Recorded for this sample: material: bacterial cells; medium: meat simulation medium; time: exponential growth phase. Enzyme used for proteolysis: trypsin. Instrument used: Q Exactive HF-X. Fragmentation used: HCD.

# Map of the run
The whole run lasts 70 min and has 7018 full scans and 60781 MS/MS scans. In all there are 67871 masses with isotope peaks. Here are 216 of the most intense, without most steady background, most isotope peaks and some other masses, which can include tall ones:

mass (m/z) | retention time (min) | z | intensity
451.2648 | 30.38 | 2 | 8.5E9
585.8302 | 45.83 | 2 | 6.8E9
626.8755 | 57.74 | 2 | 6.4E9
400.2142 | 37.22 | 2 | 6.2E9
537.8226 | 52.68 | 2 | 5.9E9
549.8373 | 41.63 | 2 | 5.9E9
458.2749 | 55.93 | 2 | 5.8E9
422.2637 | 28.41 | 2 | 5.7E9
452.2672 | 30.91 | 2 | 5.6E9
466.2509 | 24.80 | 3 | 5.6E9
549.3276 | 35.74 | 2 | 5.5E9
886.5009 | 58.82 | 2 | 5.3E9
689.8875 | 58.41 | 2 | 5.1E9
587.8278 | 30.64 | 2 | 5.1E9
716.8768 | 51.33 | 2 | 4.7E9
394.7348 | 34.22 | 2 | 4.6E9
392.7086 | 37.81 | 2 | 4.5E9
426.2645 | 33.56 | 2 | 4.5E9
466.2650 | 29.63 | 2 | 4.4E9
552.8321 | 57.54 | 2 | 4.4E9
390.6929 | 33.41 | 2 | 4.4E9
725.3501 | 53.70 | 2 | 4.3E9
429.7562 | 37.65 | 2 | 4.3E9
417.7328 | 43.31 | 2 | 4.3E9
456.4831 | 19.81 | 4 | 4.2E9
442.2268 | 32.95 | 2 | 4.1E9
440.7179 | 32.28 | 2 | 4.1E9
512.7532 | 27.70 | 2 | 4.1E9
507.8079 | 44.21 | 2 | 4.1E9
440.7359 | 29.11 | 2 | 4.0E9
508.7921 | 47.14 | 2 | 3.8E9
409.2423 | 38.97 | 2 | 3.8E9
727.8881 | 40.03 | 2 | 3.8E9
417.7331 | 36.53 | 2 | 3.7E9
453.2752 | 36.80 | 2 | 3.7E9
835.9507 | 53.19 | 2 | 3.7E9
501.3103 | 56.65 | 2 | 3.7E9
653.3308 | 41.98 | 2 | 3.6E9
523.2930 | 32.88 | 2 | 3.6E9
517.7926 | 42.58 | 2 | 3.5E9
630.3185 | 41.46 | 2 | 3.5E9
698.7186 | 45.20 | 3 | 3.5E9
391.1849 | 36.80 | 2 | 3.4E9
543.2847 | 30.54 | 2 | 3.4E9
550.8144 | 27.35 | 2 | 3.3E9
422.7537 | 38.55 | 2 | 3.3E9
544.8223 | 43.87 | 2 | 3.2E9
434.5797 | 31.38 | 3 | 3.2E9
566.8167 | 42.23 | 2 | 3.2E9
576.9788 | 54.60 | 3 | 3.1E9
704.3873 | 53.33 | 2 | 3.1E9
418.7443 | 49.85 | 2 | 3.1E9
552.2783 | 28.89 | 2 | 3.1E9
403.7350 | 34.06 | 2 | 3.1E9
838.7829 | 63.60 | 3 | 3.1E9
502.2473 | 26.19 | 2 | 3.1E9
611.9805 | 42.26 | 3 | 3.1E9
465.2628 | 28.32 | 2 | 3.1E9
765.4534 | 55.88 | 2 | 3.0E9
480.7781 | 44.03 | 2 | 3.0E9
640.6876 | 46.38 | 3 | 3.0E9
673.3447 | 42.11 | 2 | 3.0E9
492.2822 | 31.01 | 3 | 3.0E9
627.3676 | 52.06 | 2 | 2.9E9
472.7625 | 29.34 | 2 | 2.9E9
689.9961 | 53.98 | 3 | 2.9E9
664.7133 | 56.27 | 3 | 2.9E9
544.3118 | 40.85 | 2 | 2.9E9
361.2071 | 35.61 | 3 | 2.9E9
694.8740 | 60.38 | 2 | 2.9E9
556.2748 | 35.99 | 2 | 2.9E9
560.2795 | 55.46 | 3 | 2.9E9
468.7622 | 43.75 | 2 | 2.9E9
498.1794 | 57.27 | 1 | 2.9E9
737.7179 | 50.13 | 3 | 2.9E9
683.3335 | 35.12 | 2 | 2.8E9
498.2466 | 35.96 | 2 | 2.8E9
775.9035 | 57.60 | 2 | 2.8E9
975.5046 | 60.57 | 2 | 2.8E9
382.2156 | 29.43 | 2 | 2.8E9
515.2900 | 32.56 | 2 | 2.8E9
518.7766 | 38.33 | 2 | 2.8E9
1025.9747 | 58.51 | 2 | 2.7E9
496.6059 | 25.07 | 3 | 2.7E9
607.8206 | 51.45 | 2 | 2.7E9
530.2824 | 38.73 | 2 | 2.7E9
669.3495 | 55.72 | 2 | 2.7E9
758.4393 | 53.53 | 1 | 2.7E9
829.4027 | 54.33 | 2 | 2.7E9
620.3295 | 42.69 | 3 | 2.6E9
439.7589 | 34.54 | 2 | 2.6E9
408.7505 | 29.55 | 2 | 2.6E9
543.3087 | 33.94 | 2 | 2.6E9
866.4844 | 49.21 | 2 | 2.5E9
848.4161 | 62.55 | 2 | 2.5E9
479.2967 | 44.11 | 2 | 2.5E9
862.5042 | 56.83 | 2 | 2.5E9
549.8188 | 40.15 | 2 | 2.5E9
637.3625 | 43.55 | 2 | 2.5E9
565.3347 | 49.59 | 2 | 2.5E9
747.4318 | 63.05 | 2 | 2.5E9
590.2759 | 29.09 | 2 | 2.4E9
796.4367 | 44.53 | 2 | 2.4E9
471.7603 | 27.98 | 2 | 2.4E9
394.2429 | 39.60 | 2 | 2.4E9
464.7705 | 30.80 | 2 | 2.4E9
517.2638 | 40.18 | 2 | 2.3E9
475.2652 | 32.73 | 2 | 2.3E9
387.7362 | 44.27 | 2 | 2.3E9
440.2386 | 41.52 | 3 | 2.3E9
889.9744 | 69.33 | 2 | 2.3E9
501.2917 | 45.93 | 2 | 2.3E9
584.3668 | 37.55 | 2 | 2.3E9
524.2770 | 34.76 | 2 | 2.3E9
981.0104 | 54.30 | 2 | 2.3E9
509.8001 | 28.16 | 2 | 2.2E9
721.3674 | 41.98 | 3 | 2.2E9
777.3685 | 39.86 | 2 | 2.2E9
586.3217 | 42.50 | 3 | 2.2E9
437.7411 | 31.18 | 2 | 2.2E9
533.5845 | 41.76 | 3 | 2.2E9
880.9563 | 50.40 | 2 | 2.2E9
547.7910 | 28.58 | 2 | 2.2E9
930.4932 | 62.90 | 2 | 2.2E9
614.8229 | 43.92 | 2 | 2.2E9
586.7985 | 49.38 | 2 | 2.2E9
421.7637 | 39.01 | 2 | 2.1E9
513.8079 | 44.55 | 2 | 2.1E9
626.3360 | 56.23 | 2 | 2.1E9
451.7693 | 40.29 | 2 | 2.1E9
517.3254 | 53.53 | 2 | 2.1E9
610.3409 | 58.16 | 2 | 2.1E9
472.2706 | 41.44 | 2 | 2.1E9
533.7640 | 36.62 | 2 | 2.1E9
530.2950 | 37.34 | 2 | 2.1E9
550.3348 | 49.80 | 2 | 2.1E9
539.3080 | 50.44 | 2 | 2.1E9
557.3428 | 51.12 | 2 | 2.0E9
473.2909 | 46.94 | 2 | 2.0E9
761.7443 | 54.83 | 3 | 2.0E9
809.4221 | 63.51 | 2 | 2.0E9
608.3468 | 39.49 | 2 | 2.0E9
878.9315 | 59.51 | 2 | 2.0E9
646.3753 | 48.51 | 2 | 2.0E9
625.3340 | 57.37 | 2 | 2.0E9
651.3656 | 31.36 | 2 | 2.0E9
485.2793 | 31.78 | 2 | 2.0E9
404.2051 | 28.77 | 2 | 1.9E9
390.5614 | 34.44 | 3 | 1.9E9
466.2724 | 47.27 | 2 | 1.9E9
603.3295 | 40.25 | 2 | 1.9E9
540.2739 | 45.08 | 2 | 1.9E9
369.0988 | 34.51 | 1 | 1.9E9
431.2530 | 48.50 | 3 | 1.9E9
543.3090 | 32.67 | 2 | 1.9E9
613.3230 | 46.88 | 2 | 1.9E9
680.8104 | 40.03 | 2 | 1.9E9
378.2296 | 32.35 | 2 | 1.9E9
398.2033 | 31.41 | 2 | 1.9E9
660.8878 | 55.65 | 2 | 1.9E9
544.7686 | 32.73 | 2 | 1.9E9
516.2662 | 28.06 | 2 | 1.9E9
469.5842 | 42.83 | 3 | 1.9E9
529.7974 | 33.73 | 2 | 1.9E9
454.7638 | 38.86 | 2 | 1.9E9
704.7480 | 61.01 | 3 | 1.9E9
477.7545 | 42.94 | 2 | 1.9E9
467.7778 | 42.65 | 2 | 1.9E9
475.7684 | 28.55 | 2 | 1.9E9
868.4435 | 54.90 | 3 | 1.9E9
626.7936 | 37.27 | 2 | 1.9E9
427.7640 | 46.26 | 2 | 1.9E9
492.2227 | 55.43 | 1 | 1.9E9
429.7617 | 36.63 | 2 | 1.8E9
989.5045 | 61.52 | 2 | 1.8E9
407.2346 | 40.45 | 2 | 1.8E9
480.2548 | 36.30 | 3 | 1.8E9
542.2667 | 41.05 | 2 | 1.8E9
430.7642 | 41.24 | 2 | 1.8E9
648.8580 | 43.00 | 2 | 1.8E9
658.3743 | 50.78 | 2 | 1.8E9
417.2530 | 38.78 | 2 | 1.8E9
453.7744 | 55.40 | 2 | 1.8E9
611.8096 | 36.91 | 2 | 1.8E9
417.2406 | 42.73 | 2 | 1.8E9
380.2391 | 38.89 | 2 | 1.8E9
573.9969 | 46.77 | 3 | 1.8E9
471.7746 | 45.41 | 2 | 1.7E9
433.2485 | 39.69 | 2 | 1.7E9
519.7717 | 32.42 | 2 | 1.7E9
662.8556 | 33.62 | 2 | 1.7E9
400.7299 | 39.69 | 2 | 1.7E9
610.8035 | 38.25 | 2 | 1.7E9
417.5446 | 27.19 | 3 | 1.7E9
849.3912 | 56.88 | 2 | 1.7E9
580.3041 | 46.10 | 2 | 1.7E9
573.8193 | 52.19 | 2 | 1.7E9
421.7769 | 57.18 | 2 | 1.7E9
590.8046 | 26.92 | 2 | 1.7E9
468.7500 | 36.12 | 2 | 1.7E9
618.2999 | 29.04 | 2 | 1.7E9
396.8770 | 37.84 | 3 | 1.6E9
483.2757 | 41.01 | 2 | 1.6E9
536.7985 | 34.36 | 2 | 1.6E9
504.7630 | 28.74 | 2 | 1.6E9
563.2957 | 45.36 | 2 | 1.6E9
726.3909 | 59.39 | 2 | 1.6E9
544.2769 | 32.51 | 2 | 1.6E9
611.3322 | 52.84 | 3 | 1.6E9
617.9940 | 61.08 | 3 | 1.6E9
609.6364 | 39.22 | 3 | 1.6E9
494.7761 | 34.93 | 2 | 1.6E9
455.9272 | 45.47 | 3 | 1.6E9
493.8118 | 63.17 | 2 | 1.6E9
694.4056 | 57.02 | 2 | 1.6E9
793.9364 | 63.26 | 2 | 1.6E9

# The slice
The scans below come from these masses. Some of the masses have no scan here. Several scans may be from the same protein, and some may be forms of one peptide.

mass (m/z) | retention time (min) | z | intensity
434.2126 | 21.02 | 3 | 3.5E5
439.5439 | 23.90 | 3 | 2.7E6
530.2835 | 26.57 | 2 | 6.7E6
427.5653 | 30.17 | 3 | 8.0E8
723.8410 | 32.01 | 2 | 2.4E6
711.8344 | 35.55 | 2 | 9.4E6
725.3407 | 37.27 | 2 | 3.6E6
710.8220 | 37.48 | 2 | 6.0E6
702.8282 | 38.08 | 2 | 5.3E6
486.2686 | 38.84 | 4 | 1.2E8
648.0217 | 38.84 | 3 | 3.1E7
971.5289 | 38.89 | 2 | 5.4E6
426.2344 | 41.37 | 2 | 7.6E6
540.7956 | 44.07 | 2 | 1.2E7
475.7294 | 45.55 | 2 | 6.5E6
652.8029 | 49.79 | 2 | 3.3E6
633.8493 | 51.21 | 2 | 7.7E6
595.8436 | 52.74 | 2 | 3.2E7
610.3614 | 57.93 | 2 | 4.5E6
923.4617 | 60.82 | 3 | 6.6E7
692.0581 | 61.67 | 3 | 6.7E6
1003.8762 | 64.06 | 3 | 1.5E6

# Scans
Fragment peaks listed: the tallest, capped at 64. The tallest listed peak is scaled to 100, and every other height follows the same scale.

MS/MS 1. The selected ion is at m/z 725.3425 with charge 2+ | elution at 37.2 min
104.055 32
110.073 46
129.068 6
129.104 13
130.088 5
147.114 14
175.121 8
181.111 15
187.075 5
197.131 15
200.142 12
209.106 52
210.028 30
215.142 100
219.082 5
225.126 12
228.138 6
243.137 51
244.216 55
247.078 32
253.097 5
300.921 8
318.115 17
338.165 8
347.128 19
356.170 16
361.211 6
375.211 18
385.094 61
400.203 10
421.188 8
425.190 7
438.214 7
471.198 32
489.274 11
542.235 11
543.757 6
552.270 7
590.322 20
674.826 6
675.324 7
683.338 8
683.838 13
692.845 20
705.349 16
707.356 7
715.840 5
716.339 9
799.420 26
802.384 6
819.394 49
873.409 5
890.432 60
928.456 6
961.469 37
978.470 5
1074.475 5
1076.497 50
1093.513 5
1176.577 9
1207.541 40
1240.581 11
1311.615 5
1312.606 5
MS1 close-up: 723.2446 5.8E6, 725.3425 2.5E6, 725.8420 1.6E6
Peak annotations:
y1 +K: 147.114
y3 +S[+27.9949]V: 361.211
y5 +GA: 489.274
y6 +T: 590.322
y7 +D: 705.349
y8 +N: 819.394
y9 +A: 890.432
y10 +A: 961.469
y11 +D: 1076.497
y12 +M: 1207.541
b2 +EI: 243.137
y1-H2O: 129.104
y1-NH3: 130.088
y9-NH3: 873.409
b2-H2O: 225.126
b3-H2O: 356.170
b4-H2O: 471.198
b5-H2O: 542.235
a2: 215.142
p-H2O++: 716.339
GA internal: 129.068
DA internal: 187.075
MD-CO internal: 219.082
MD internal: 247.078
MDA internal: 318.115
imm(M): 104.055
Suggested sequence: EIMDAANDTGAS[+27.9949]VK (85%)
From: Small ribosomal subunit protein uS7 (rpsG, A0AB35G099)

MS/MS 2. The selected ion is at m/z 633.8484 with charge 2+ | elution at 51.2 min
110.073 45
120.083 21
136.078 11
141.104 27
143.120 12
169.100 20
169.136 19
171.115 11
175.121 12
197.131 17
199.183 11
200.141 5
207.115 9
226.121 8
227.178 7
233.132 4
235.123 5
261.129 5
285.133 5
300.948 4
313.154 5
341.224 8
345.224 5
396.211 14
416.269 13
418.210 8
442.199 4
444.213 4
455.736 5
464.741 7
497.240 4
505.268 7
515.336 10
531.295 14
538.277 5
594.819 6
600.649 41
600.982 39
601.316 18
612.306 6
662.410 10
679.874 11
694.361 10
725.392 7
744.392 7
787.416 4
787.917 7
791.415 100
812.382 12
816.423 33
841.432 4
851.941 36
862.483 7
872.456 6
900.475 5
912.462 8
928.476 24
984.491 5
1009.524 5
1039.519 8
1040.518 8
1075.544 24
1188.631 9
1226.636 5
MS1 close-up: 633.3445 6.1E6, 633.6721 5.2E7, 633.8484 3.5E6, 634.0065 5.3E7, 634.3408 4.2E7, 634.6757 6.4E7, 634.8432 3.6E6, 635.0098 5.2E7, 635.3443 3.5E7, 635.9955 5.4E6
Peak annotations:
y1 +R: 175.121
y7: 812.382
y9 +NI: 1039.519
b2 +II: 227.178
b3 +N: 341.224
a2: 199.183
imm(F): 120.083
y9 isotope: 1040.518
Suggested sequence: IINIGSMQSFR via the M+1 peak (50%)
From: SDR family oxidoreductase (KII88_04615, A0AB35FZ53), if the peptide is right

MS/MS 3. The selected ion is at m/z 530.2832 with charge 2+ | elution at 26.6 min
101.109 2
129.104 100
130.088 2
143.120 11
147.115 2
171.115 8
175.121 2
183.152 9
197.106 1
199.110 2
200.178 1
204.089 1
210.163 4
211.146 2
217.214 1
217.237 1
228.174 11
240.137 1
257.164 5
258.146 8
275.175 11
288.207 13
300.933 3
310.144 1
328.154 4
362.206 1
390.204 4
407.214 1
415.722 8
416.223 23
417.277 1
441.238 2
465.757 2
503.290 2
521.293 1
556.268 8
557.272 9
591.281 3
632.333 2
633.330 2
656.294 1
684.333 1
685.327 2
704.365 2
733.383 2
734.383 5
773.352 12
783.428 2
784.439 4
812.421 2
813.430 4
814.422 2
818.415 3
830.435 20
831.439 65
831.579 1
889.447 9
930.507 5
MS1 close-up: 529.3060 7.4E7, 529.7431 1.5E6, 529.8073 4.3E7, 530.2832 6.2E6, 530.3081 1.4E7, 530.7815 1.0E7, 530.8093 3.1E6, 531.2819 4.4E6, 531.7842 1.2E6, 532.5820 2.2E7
Peak annotations:
y1 +K: 147.115
y2 +Q: 275.175
y3 +S: 362.206
y5 +ND: 591.281
y6 +L: 704.365
y7 +N: 818.415
y8 +A: 889.447
b2 +AV: 171.115
y1-H2O: 129.104
y1-NH3: 130.088
y2-H2O: 257.164
y2-NH3: 258.146
a2: 143.120
imm(K): 101.109
Suggested sequence: AVANLNDSQK (90%)
From: Aminopyrimidine aminohydrolase (tenA, A0AB35G1P1)
Another precursor seems to contribute: KVPTEIDQK/2 at m/z 529.31, with b2 228.174, y3 390.204, y4 503.290, y5 632.333, y6 733.383, y7 830.435

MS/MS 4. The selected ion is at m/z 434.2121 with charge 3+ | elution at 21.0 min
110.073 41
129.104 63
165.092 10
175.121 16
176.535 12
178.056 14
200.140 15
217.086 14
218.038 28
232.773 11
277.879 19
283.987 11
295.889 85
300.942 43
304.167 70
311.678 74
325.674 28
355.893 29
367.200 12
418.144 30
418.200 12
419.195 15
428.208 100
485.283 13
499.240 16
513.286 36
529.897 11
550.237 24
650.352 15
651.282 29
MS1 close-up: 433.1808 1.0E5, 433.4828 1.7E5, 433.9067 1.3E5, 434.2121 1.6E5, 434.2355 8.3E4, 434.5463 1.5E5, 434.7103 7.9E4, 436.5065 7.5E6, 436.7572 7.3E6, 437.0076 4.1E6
Peak annotations:
y1 +R: 175.121
y2 +E: 304.167
y3 +D: 419.195
y4 +M: 550.237
y5 +T: 651.282
b4: 513.286
b5 +H: 650.352
b5++: 325.674
b8++ +TMD: 499.240
b6-H2O++: 367.200
p-H2O+++: 428.208
imm(H): 110.073
Suggested sequence: LRNEHTMDER (99%)
From: Small ribosomal subunit protein uS7 (rpsG, A0AB35G099)

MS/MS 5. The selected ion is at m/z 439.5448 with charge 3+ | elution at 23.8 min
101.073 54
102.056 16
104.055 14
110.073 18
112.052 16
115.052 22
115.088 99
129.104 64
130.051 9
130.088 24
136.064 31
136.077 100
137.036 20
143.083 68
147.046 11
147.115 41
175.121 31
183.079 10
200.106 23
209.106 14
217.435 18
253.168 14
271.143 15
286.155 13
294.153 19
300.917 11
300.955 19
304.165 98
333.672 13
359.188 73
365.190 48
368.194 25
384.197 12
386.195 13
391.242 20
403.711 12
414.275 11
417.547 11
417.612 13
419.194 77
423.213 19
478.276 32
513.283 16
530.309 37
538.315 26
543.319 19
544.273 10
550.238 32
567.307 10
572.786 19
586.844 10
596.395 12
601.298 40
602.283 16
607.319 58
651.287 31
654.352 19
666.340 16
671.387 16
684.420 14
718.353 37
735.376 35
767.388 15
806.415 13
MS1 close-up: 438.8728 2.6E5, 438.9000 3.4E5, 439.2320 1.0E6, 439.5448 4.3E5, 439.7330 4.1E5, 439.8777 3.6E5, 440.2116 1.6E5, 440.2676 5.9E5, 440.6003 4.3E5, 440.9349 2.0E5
Relative to scan 4, the neutral mass is about 16.00 Da heavier. Shared peaks include scan 4's b4, y1, y2, y3, y4 and y5. Shifted by that mass, divided by the ion's charge: that scan's b5 to 666.340, b5++ to 333.672.
Peak annotations:
y1 +R: 175.121
y2 +E: 304.165
y3 +D: 419.194
y4 +M: 550.238
y5 +T: 651.287
b4: 513.283
b5 +H[+15.9949]: 666.340
b5++: 333.672
b6 +T: 767.388
b6++: 384.197
y2-H2O: 286.155
b2-NH3: 253.168
imm(E): 102.056
imm(M): 104.055
imm(H): 110.073
Suggested sequence: LRNEH[+15.9949]TMDER (75%); or LRNEHTM[+15.9949]DER (20%)
From: Small ribosomal subunit protein uS7 (rpsG, A0AB35G099)
Another precursor seems to contribute: AAQELAM[+15.9949]K/2 at m/z 439.23, with b2 143.083, y1 147.115, b3 271.143, y2 294.153, y3 365.190, y4 478.276, y5 607.319, y6 735.376, y7 806.415

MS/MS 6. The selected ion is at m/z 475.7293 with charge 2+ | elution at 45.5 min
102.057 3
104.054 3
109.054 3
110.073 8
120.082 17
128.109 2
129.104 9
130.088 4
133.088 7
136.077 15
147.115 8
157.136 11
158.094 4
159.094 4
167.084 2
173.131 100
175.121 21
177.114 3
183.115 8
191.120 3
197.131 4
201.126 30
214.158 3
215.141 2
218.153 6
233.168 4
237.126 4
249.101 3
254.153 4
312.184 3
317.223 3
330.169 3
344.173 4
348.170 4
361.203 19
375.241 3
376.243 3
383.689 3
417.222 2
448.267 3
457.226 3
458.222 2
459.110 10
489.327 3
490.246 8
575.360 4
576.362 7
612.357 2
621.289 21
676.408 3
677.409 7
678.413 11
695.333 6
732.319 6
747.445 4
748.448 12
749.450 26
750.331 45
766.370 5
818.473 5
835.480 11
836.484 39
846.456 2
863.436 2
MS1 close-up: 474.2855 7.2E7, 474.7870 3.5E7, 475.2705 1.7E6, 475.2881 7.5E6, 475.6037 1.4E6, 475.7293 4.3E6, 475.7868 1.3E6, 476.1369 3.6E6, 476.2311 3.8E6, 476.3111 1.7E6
Peak annotations:
y1 +R: 175.121
y2 +W: 361.203
y3 +E: 490.246
y4 +M: 621.289
y5 +E: 750.331
b2 +SL: 201.126
b3 +E: 330.169
y1-NH3: 158.094
y2-NH3: 344.173
y5-H2O: 732.319
b2-H2O: 183.115
a2: 173.131
imm(E): 102.057
imm(M): 104.054
imm(W): 159.094
Suggested sequence: SLEMEWR (99%)
From: Aminopyrimidine aminohydrolase (tenA, A0AB35G1P1)

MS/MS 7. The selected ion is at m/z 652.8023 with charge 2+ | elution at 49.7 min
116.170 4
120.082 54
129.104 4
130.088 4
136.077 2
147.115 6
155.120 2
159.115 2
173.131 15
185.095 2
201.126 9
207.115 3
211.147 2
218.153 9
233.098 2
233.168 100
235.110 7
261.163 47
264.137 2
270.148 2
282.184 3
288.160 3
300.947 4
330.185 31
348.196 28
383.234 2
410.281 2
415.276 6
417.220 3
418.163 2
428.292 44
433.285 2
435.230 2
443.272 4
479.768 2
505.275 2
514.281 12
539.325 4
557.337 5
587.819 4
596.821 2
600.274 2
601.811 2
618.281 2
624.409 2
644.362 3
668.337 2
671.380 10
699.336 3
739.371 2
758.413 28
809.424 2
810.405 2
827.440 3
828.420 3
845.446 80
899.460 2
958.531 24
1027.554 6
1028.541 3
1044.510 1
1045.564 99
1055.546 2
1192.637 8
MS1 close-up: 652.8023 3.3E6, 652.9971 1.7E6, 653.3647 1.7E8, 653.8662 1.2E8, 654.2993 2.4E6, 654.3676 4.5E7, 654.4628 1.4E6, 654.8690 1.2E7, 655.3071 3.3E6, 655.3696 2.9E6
Peak annotations:
y1 +K: 147.115
y6: 668.337
y7 +A: 739.371
y10 +ASF: 1044.510
y1-H2O: 129.104
y1-NH3: 130.088
y3-NH3: 288.160
y4-NH3: 435.230
a2: 233.098
imm(F): 120.082
Suggested sequence: EMASFASEFTGK (90%)
From: SDR family oxidoreductase (KII88_04615, A0AB35FZ53)

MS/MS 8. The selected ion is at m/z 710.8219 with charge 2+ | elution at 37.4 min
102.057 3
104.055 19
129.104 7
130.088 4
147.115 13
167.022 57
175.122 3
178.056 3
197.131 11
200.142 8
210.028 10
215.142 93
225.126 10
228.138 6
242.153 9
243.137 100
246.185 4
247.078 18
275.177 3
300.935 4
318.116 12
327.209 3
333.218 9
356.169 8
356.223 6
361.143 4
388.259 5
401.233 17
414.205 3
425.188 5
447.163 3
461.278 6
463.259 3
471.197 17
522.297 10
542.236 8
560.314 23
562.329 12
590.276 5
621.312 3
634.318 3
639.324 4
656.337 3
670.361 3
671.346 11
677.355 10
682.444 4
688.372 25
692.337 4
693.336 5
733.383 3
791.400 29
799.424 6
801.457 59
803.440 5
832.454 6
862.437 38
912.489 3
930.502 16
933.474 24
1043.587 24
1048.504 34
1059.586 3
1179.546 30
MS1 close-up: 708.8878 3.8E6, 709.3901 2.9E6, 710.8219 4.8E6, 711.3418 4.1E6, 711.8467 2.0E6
Peak annotations: -
Suggested sequence: not identified

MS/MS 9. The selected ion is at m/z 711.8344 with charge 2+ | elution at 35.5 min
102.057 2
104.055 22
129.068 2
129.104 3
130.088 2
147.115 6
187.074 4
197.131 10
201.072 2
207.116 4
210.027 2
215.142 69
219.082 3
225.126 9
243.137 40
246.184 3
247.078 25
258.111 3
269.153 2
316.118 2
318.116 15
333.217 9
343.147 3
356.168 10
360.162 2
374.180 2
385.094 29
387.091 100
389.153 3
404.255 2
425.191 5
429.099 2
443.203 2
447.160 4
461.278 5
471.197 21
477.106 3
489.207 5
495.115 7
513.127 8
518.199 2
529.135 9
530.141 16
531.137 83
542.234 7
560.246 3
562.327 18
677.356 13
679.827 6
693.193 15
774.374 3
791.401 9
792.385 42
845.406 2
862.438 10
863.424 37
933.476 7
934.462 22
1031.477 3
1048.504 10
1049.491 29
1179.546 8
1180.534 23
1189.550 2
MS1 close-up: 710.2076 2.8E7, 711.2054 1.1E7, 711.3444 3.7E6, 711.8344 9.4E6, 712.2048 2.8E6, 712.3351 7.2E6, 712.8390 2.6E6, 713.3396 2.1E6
Against scan 1, this peptide measures about 27.02 Da lighter. Recurring here: scan 1's b2 and y1. Moved by the same mass: that scan's y8 to 792.385, y9 to 863.424, y10 to 934.462, y11 to 1049.491, y12 to 1180.534.
Peak annotations:
y1 +K: 147.115
y2 +V: 246.184
y3 +S: 333.217
y4 +A: 404.255
y5 +G: 461.278
y6 +T: 562.327
y7 +D: 677.356
y8 +N[+0.9840]: 792.385
y9 +A: 863.424
y10 +A: 934.462
y11 +D: 1049.491
y12 +M: 1180.534
b2 +EI: 243.137
b3 +M: 374.180
b4 +D: 489.207
b5 +A: 560.246
y1-H2O: 129.104
y1-NH3: 130.088
y8-H2O: 774.374
y9-H2O: 845.406
y11-H2O: 1031.477
b2-H2O: 225.126
b3-H2O: 356.168
b4-H2O: 471.197
b5-H2O: 542.234
a1: 102.057
a2: 215.142
GA internal: 129.068
DA internal: 187.074
MD-CO internal: 219.082
MD internal: 247.078
DAA internal: 258.111
MDA internal: 318.116
IMD internal: 360.162
MDAA internal: 389.153
imm(M): 104.055
Suggested sequence: EIMDAAN[+0.9840]DTGASVK (99%)
From: Small ribosomal subunit protein uS7 (rpsG, A0AB35G099)

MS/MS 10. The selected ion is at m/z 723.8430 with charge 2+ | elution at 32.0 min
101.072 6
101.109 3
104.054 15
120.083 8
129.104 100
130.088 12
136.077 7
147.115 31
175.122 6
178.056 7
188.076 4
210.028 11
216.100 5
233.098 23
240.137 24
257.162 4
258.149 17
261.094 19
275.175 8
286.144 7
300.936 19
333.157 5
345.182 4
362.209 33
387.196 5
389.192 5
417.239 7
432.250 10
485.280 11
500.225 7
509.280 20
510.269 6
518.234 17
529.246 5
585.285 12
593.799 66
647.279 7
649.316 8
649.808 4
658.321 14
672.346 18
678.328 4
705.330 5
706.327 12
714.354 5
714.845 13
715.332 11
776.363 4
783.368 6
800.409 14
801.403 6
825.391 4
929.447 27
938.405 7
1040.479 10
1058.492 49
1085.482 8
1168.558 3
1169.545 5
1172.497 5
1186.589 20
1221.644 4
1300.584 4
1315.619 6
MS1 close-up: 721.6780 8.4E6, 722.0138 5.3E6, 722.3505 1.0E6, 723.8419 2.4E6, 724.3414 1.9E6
Peak annotations:
y1 +K: 147.115
y2 +Q: 275.175
y3 +S: 362.209
y4 +F: 509.280
y5 +Y: 672.346
y6 +Q: 800.409
y7 +E: 929.447
y8 +E: 1058.492
y9 +K: 1186.589
y9++: 593.799
y10++ +E: 658.321
b2 +ME: 261.094
b3 +K: 389.192
b4 +E: 518.234
b5 +E: 647.279
b7 +QY: 938.405
b8 +F: 1085.482
b9 +S: 1172.497
y1-H2O: 129.104
y1-NH3: 130.088
y2-H2O: 257.162
y2-NH3: 258.149
y3-NH3: 345.182
y8-H2O: 1040.479
y9-NH3++: 585.285
y10-H2O++: 649.316
y10-NH3++: 649.808
b4-H2O: 500.225
a2: 233.098
p-H2O++: 714.845
p-NH3++: 715.332
SQ internal: 216.100
EKE internal: 387.196
imm(Q): 101.072
imm(K): 101.109
imm(M): 104.054
imm(F): 120.083
imm(Y): 136.077
Suggested sequence: MEKEEQYFSQK (99%)
From: SDR family oxidoreductase (KII88_04615, A0AB35FZ53)

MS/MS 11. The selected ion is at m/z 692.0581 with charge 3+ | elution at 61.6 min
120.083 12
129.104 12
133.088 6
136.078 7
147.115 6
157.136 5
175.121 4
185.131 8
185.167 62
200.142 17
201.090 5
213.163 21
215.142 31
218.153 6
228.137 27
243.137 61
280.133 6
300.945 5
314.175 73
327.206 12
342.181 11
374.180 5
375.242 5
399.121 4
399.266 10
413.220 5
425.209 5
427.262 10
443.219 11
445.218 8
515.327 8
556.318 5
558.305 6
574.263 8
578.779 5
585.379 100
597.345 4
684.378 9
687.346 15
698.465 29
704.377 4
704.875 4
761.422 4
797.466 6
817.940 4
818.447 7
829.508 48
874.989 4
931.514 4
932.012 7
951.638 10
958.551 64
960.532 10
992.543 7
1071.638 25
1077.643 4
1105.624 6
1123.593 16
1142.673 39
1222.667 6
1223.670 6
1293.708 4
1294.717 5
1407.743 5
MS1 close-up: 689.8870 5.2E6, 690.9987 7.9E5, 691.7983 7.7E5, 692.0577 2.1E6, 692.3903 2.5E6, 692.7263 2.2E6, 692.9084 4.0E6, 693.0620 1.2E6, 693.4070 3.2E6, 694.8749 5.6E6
Peak annotations:
y1 +K: 147.115
y2 +A: 218.153
y5 +HEI: 597.345
y6 +S: 684.378
y7 +L: 797.466
y8 +Y: 960.532
y9 +Y: 1123.593
y10 +V: 1222.667
y11 +A: 1293.708
y12 +N: 1407.743
y12++: 704.377
y14++ +NL: 817.940
y16++ +NL: 931.514
b2 +VI: 213.163
b3 +N: 327.206
y1-H2O: 129.104
y2-H2O: 200.142
a2: 185.167
imm(Y): 136.078
y12++ isotope: 704.875
y14++ isotope: 818.447
y16++ isotope: 932.012
y10 isotope: 1223.670
y11 isotope: 1294.717
Suggested sequence: VINLNLNAVYYLSHEIAK (99%)
From: SDR family oxidoreductase (KII88_04615, A0AB35FZ53)

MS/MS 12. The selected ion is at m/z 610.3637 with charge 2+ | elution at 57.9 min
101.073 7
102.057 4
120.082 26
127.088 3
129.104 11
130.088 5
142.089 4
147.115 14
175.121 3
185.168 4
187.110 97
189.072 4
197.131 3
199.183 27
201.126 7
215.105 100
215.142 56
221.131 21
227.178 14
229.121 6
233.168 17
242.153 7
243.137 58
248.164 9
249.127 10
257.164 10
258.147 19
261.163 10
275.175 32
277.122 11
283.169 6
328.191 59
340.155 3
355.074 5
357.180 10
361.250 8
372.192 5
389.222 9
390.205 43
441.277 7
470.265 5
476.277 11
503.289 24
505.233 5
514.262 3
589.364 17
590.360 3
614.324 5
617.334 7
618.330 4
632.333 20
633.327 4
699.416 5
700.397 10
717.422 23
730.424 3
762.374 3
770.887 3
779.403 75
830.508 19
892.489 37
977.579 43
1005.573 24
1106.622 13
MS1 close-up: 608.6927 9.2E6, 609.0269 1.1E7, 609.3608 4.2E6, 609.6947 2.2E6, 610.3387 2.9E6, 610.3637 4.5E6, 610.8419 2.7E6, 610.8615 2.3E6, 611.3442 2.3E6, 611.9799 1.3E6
Peak annotations:
y1 +K: 147.115
y2 +T: 248.164
y3 +I: 361.250
y4 +D: 476.277
y5 +L: 589.364
y6 +Q: 717.422
y7 +L: 830.508
y8 +F: 977.579
y9 +E: 1106.622
b2 +IE: 243.137
b3 +F: 390.205
b4 +L: 503.289
y1-H2O: 129.104
y1-NH3: 130.088
y6-H2O: 699.416
y6-NH3: 700.397
b3-H2O: 372.192
b5-NH3: 614.324
a2: 215.142
QLD internal: 357.180
FLQ internal: 389.222
LQLD internal: 470.265
imm(Q): 101.073
imm(E): 102.057
imm(F): 120.082
Suggested sequence: IEFLQLDITK (90%)
From: SDR family oxidoreductase (KII88_04615, A0AB35FZ53)
Another precursor seems to contribute: DVLLFELDQK/2 at m/z 610.34, with b2 215.105, y2 275.175, b3 328.191, b4 441.277, y5 632.333, y6 779.403, y7 892.489, y8 1005.573

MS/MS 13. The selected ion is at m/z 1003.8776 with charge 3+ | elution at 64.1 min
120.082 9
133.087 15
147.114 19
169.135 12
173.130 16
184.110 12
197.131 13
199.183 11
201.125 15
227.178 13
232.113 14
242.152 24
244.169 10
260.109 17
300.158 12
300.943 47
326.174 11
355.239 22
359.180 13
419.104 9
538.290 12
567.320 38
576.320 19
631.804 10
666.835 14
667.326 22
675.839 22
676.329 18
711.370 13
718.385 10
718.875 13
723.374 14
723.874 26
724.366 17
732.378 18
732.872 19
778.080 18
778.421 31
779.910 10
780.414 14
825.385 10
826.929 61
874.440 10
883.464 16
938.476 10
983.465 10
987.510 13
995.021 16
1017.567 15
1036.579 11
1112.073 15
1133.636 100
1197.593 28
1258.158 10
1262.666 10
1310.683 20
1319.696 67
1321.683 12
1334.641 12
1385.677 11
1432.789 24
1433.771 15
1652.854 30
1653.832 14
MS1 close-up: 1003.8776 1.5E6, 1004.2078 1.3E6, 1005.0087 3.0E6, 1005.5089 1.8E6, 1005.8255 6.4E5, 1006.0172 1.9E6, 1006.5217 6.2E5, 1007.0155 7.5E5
Peak annotations: -
Suggested sequence: no confident match

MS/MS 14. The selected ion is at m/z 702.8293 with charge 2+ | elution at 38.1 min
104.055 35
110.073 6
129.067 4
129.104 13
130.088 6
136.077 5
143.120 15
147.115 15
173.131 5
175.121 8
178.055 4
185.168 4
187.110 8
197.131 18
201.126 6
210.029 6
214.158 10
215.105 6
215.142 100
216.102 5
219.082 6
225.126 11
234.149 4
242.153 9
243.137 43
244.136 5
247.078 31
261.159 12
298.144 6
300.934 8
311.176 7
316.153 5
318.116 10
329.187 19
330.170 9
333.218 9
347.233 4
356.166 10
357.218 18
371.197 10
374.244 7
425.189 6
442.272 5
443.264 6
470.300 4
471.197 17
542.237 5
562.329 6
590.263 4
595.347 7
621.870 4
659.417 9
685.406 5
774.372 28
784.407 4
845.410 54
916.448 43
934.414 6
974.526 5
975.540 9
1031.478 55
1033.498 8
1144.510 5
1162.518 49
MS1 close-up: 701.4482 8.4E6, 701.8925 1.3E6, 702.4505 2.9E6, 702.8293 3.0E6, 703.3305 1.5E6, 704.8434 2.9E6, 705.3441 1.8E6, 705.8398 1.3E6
Compared with scan 9, the neutral mass is about 18.01 Da lighter. Recurring here: that scan's b2, y1, y3 and y6. Moved by the same mass: scan 9's y8 to 774.372, y9 to 845.410, y10 to 916.448, y11 to 1031.478, y12 to 1162.518.
Peak annotations:
y1 +K: 147.115
y3 +SV: 333.218
y6 +TGA: 562.329
y8 +N[-17.0265]D: 774.372
y9 +A: 845.410
y10 +A: 916.448
y11 +D: 1031.478
y12 +M: 1162.518
b2 +EI: 243.137
y1-H2O: 129.104
y1-NH3: 130.088
y5-H2O: 443.264
y12-H2O: 1144.510
b2-H2O: 225.126
b3-H2O: 356.166
b4-H2O: 471.197
b5-H2O: 542.237
a2: 215.142
GA internal: 129.067
SV internal: 187.110
GAS internal: 216.102
MD-CO internal: 219.082
MD internal: 247.078
MDA internal: 318.116
imm(M): 104.055
Suggested sequence: EIMDAAN[-17.0265]DTGASVK (75%)
From: Small ribosomal subunit protein uS7 (rpsG, A0AB35G099), if the peptide is right

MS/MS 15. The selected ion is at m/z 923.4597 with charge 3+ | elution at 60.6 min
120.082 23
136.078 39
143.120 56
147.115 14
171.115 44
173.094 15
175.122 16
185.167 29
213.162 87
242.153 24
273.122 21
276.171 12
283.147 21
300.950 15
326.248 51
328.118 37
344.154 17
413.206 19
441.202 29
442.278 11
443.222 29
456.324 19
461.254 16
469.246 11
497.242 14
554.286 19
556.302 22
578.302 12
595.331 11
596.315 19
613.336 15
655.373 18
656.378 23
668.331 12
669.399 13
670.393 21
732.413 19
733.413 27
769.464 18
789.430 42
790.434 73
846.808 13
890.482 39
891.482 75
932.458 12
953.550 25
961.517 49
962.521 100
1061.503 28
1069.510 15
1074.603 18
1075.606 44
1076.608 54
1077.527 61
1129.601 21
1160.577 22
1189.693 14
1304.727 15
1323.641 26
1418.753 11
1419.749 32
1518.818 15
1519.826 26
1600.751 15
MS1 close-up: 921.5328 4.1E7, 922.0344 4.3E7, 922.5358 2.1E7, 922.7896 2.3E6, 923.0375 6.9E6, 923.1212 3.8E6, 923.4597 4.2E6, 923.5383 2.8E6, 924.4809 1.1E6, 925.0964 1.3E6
Peak annotations:
y1 +K: 147.115
y7: 932.458
y8 +E: 1061.503
y9 +V: 1160.577
y10 +Y: 1323.641
y12 +NY: 1600.751
y17++: 1077.527
b2 +GI: 171.115
b3 +A: 242.153
b7: 613.336
b6-NH3: 497.242
b7-H2O: 595.331
b7-NH3: 596.315
a2: 143.120
imm(Y): 136.078
Suggested sequence: GIATGNVPDDILNYYVEQDEHYLK via the M+2 peak (90%)
From: Aminopyrimidine aminohydrolase (tenA, A0AB35G1P1)

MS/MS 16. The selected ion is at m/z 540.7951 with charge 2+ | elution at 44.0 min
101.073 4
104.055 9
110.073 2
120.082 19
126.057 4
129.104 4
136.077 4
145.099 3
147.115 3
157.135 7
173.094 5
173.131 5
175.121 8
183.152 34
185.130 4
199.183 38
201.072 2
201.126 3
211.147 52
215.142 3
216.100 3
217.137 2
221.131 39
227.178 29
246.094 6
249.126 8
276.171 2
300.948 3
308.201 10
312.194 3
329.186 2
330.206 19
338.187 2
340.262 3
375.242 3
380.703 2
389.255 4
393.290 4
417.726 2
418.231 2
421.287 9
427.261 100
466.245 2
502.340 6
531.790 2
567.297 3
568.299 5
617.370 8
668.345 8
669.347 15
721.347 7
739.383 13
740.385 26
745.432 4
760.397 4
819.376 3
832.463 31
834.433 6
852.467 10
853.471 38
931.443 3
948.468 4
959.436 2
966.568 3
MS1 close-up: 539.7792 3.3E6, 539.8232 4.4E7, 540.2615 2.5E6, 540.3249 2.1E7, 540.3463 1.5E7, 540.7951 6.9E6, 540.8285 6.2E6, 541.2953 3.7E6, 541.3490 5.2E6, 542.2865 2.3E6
Peak annotations:
y1 +R: 175.121
y2 +T: 276.171
y3 +L: 389.255
y4 +I: 502.340
y5 +D: 617.370
y6 +Q: 745.432
y7 +S: 832.463
b2 +TF: 249.126
a2: 221.131
p-H2O++: 531.790
imm(Q): 101.073
imm(F): 120.082
Suggested sequence: TFSQDILTR (99%)
From: Aminopyrimidine aminohydrolase (tenA, A0AB35G1P1)
Another precursor seems to contribute: LLLATTQYR/2 at m/z 539.82, with b2 227.178, y2 338.187, b3 340.262, y3 466.245, y4 567.297, y5 668.345, y6 739.383, y7 852.467

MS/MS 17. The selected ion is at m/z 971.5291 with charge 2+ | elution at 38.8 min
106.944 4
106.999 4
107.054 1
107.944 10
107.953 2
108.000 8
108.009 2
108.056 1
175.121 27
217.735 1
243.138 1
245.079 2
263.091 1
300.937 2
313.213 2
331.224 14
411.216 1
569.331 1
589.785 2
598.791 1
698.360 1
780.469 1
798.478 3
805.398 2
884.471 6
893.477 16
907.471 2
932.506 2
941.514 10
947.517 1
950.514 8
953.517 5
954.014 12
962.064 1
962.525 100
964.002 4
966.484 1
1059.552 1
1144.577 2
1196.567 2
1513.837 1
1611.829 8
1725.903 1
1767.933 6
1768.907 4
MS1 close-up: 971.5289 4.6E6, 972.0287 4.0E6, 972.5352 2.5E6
Peak annotations:
y1 +R: 175.121
y2 +R: 331.224
y6: 798.478
y9++ +PIE: 569.331
y15++: 893.477
b8: 805.398
b11 +PIE: 1144.577
b15: 1611.829
b16 +R: 1767.933
b16++: 884.471
y2-H2O: 313.213
y6-H2O: 780.469
p-H2O++: 962.525
IE internal: 243.138
Suggested sequence: VGGSNYQVPIEVRPDRR (90%)
From: Small ribosomal subunit protein uS7 (rpsG, A0AB35G099)

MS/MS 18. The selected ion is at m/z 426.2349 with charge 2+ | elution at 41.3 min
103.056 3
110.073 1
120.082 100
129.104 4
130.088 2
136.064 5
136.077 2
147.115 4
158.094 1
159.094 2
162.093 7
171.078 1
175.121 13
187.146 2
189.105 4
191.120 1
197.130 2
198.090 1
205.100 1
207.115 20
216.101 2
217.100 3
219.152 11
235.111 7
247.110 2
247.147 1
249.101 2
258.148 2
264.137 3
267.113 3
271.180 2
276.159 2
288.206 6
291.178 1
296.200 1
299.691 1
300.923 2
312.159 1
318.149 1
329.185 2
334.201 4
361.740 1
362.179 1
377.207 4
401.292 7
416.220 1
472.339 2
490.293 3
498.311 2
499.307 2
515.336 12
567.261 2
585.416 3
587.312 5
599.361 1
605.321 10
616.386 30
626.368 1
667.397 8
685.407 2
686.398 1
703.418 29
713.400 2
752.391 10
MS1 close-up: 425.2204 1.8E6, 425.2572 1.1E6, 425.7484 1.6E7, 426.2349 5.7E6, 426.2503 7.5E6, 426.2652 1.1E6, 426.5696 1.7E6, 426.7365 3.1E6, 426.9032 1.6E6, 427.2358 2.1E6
Peak annotations:
y1 +K: 147.115
y2 +E: 276.159
y3 +T: 377.207
y4 +L: 490.293
y5 +D: 605.321
y6 +F: 752.391
b2 +VF: 247.147
b3 +D: 362.179
y1-H2O: 129.104
y1-NH3: 130.088
y2-H2O: 258.148
y5-H2O: 587.312
a2: 219.152
imm(F): 120.082
Suggested sequence: VFDLTEK (99%)
From: SDR family oxidoreductase (KII88_04615, A0AB35FZ53)

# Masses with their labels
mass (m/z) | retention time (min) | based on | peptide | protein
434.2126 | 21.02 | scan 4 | LRNEHTMDER | rpsG
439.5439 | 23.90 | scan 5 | LRNEH[+15.9949]TMDER (site uncertain) | rpsG
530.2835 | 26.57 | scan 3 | AVANLNDSQK | tenA
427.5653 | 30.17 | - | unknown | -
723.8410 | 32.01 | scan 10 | MEKEEQYFSQK | SDR family oxidoreductase (A0AB35FZ53)
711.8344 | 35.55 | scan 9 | EIMDAAN[+0.9840]DTGASVK | rpsG
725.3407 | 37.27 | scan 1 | EIMDAANDTGAS[+27.9949]VK | rpsG
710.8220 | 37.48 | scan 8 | unknown | -
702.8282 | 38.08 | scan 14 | EIMDAAN[-17.0265]DTGASVK (uncertain) | rpsG, if the peptide is right
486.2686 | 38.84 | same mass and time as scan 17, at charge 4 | VGGSNYQVPIEVRPDRR | rpsG
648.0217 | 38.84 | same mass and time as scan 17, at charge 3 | VGGSNYQVPIEVRPDRR | rpsG
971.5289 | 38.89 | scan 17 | VGGSNYQVPIEVRPDRR | rpsG
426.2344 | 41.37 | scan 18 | VFDLTEK | SDR family oxidoreductase (A0AB35FZ53)
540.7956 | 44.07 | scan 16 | TFSQDILTR | tenA
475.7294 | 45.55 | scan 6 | SLEMEWR | tenA
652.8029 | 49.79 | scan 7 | EMASFASEFTGK | SDR family oxidoreductase (A0AB35FZ53)
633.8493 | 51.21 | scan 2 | IINIGSMQSFR via the M+1 peak (only a guess) | SDR family oxidoreductase (A0AB35FZ53), if the peptide is right
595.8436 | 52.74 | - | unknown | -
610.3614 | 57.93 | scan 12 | IEFLQLDITK | SDR family oxidoreductase (A0AB35FZ53)
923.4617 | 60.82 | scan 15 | GIATGNVPDDILNYYVEQDEHYLK via the M+2 peak | tenA
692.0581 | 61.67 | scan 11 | VINLNLNAVYYLSHEIAK | SDR family oxidoreductase (A0AB35FZ53)
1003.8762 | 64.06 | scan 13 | unknown | -

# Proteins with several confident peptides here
- Scans 1, 4, 5, 9 and 17: 3 peptides of Small ribosomal subunit protein uS7 (rpsG, A0AB35G099). These scans cover residues 80-96, 110-119 and 123-136 of its 156 residues. Scan 14 may belong here too.
- Scans 3, 6, 15 and 16: 4 peptides of Aminopyrimidine aminohydrolase (tenA, A0AB35G1P1). These scans cover residues 2-10, 26-49, 182-191 and 201-207 of its 222 residues.
- Scans 7, 10, 11, 12 and 18: 5 peptides of SDR family oxidoreductase (KII88_04615, A0AB35FZ53). These scans cover residues 1-18, 56-77 and 121-138 of its 261 residues. Scan 2 may belong here too.